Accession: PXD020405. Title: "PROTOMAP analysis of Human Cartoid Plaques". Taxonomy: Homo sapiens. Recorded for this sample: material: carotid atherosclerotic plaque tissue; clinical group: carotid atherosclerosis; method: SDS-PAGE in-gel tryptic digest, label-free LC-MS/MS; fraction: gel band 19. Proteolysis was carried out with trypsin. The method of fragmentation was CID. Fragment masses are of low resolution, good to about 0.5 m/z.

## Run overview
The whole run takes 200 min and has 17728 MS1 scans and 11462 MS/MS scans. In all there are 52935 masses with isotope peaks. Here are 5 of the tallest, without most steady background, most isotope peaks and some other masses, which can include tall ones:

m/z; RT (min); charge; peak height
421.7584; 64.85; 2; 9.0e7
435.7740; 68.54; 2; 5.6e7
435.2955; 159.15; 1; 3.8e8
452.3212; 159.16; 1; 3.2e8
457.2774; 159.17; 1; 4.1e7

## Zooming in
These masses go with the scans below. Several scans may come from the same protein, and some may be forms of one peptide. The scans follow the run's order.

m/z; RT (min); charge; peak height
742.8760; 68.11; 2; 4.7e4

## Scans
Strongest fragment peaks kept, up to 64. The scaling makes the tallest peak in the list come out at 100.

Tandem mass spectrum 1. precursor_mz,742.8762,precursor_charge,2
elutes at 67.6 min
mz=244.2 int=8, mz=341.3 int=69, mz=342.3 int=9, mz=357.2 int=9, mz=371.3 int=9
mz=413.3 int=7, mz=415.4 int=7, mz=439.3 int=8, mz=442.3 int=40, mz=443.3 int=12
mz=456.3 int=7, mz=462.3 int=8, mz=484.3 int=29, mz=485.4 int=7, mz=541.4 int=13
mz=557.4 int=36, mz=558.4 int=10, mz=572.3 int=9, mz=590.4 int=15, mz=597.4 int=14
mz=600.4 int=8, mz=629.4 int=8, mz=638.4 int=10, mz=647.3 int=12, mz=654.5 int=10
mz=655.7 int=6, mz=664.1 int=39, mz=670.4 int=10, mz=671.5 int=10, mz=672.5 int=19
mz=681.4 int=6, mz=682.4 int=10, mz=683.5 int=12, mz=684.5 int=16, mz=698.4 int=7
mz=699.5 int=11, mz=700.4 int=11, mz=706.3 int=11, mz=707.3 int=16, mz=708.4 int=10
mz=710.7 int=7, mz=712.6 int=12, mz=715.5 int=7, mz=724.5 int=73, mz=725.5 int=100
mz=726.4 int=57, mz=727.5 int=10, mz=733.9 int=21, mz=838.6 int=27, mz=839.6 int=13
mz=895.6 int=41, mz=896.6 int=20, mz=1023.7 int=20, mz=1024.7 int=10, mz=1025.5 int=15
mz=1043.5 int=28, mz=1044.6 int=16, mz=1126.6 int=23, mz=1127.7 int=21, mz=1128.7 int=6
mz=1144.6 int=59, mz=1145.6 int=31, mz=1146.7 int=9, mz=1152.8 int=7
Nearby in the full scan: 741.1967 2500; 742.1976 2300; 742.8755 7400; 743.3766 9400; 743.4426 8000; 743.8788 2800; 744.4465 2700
Peak identities: {"244.2": "y2", "341.3": "y3", "371.3": "y7(2+)", "439.3": "y9-H2O(2+)", "442.3": "y4", "443.3": "y4 M+1", "462.3": "b4", "541.4": "y5", "572.3": "b5-H2O", "590.4": "b5", "647.3": "b6", "654.5": "y6", "664.1": "y12(2+)", "733.9": "parent-H2O(2+)", "838.6": "y8", "839.6": "y8 M+1", "895.6": "y9", "896.6": "y9 M+1", "1023.7": "y10", "1024.7": "y10 M+1", "1025.5": "b10-H2O", "1043.5": "b10", "1044.6": "b10 M+1", "1126.6": "b11-H2O", "1144.6": "b11", "1145.6": "b11 M+1", "1152.8": "y11"}
Interpretation: GTC(+71.04)EQGPSIVTPPK (confidence 90%)

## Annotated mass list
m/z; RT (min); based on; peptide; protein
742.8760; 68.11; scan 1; GTC(+71.04)EQGPSIVTPPK; IGFBP7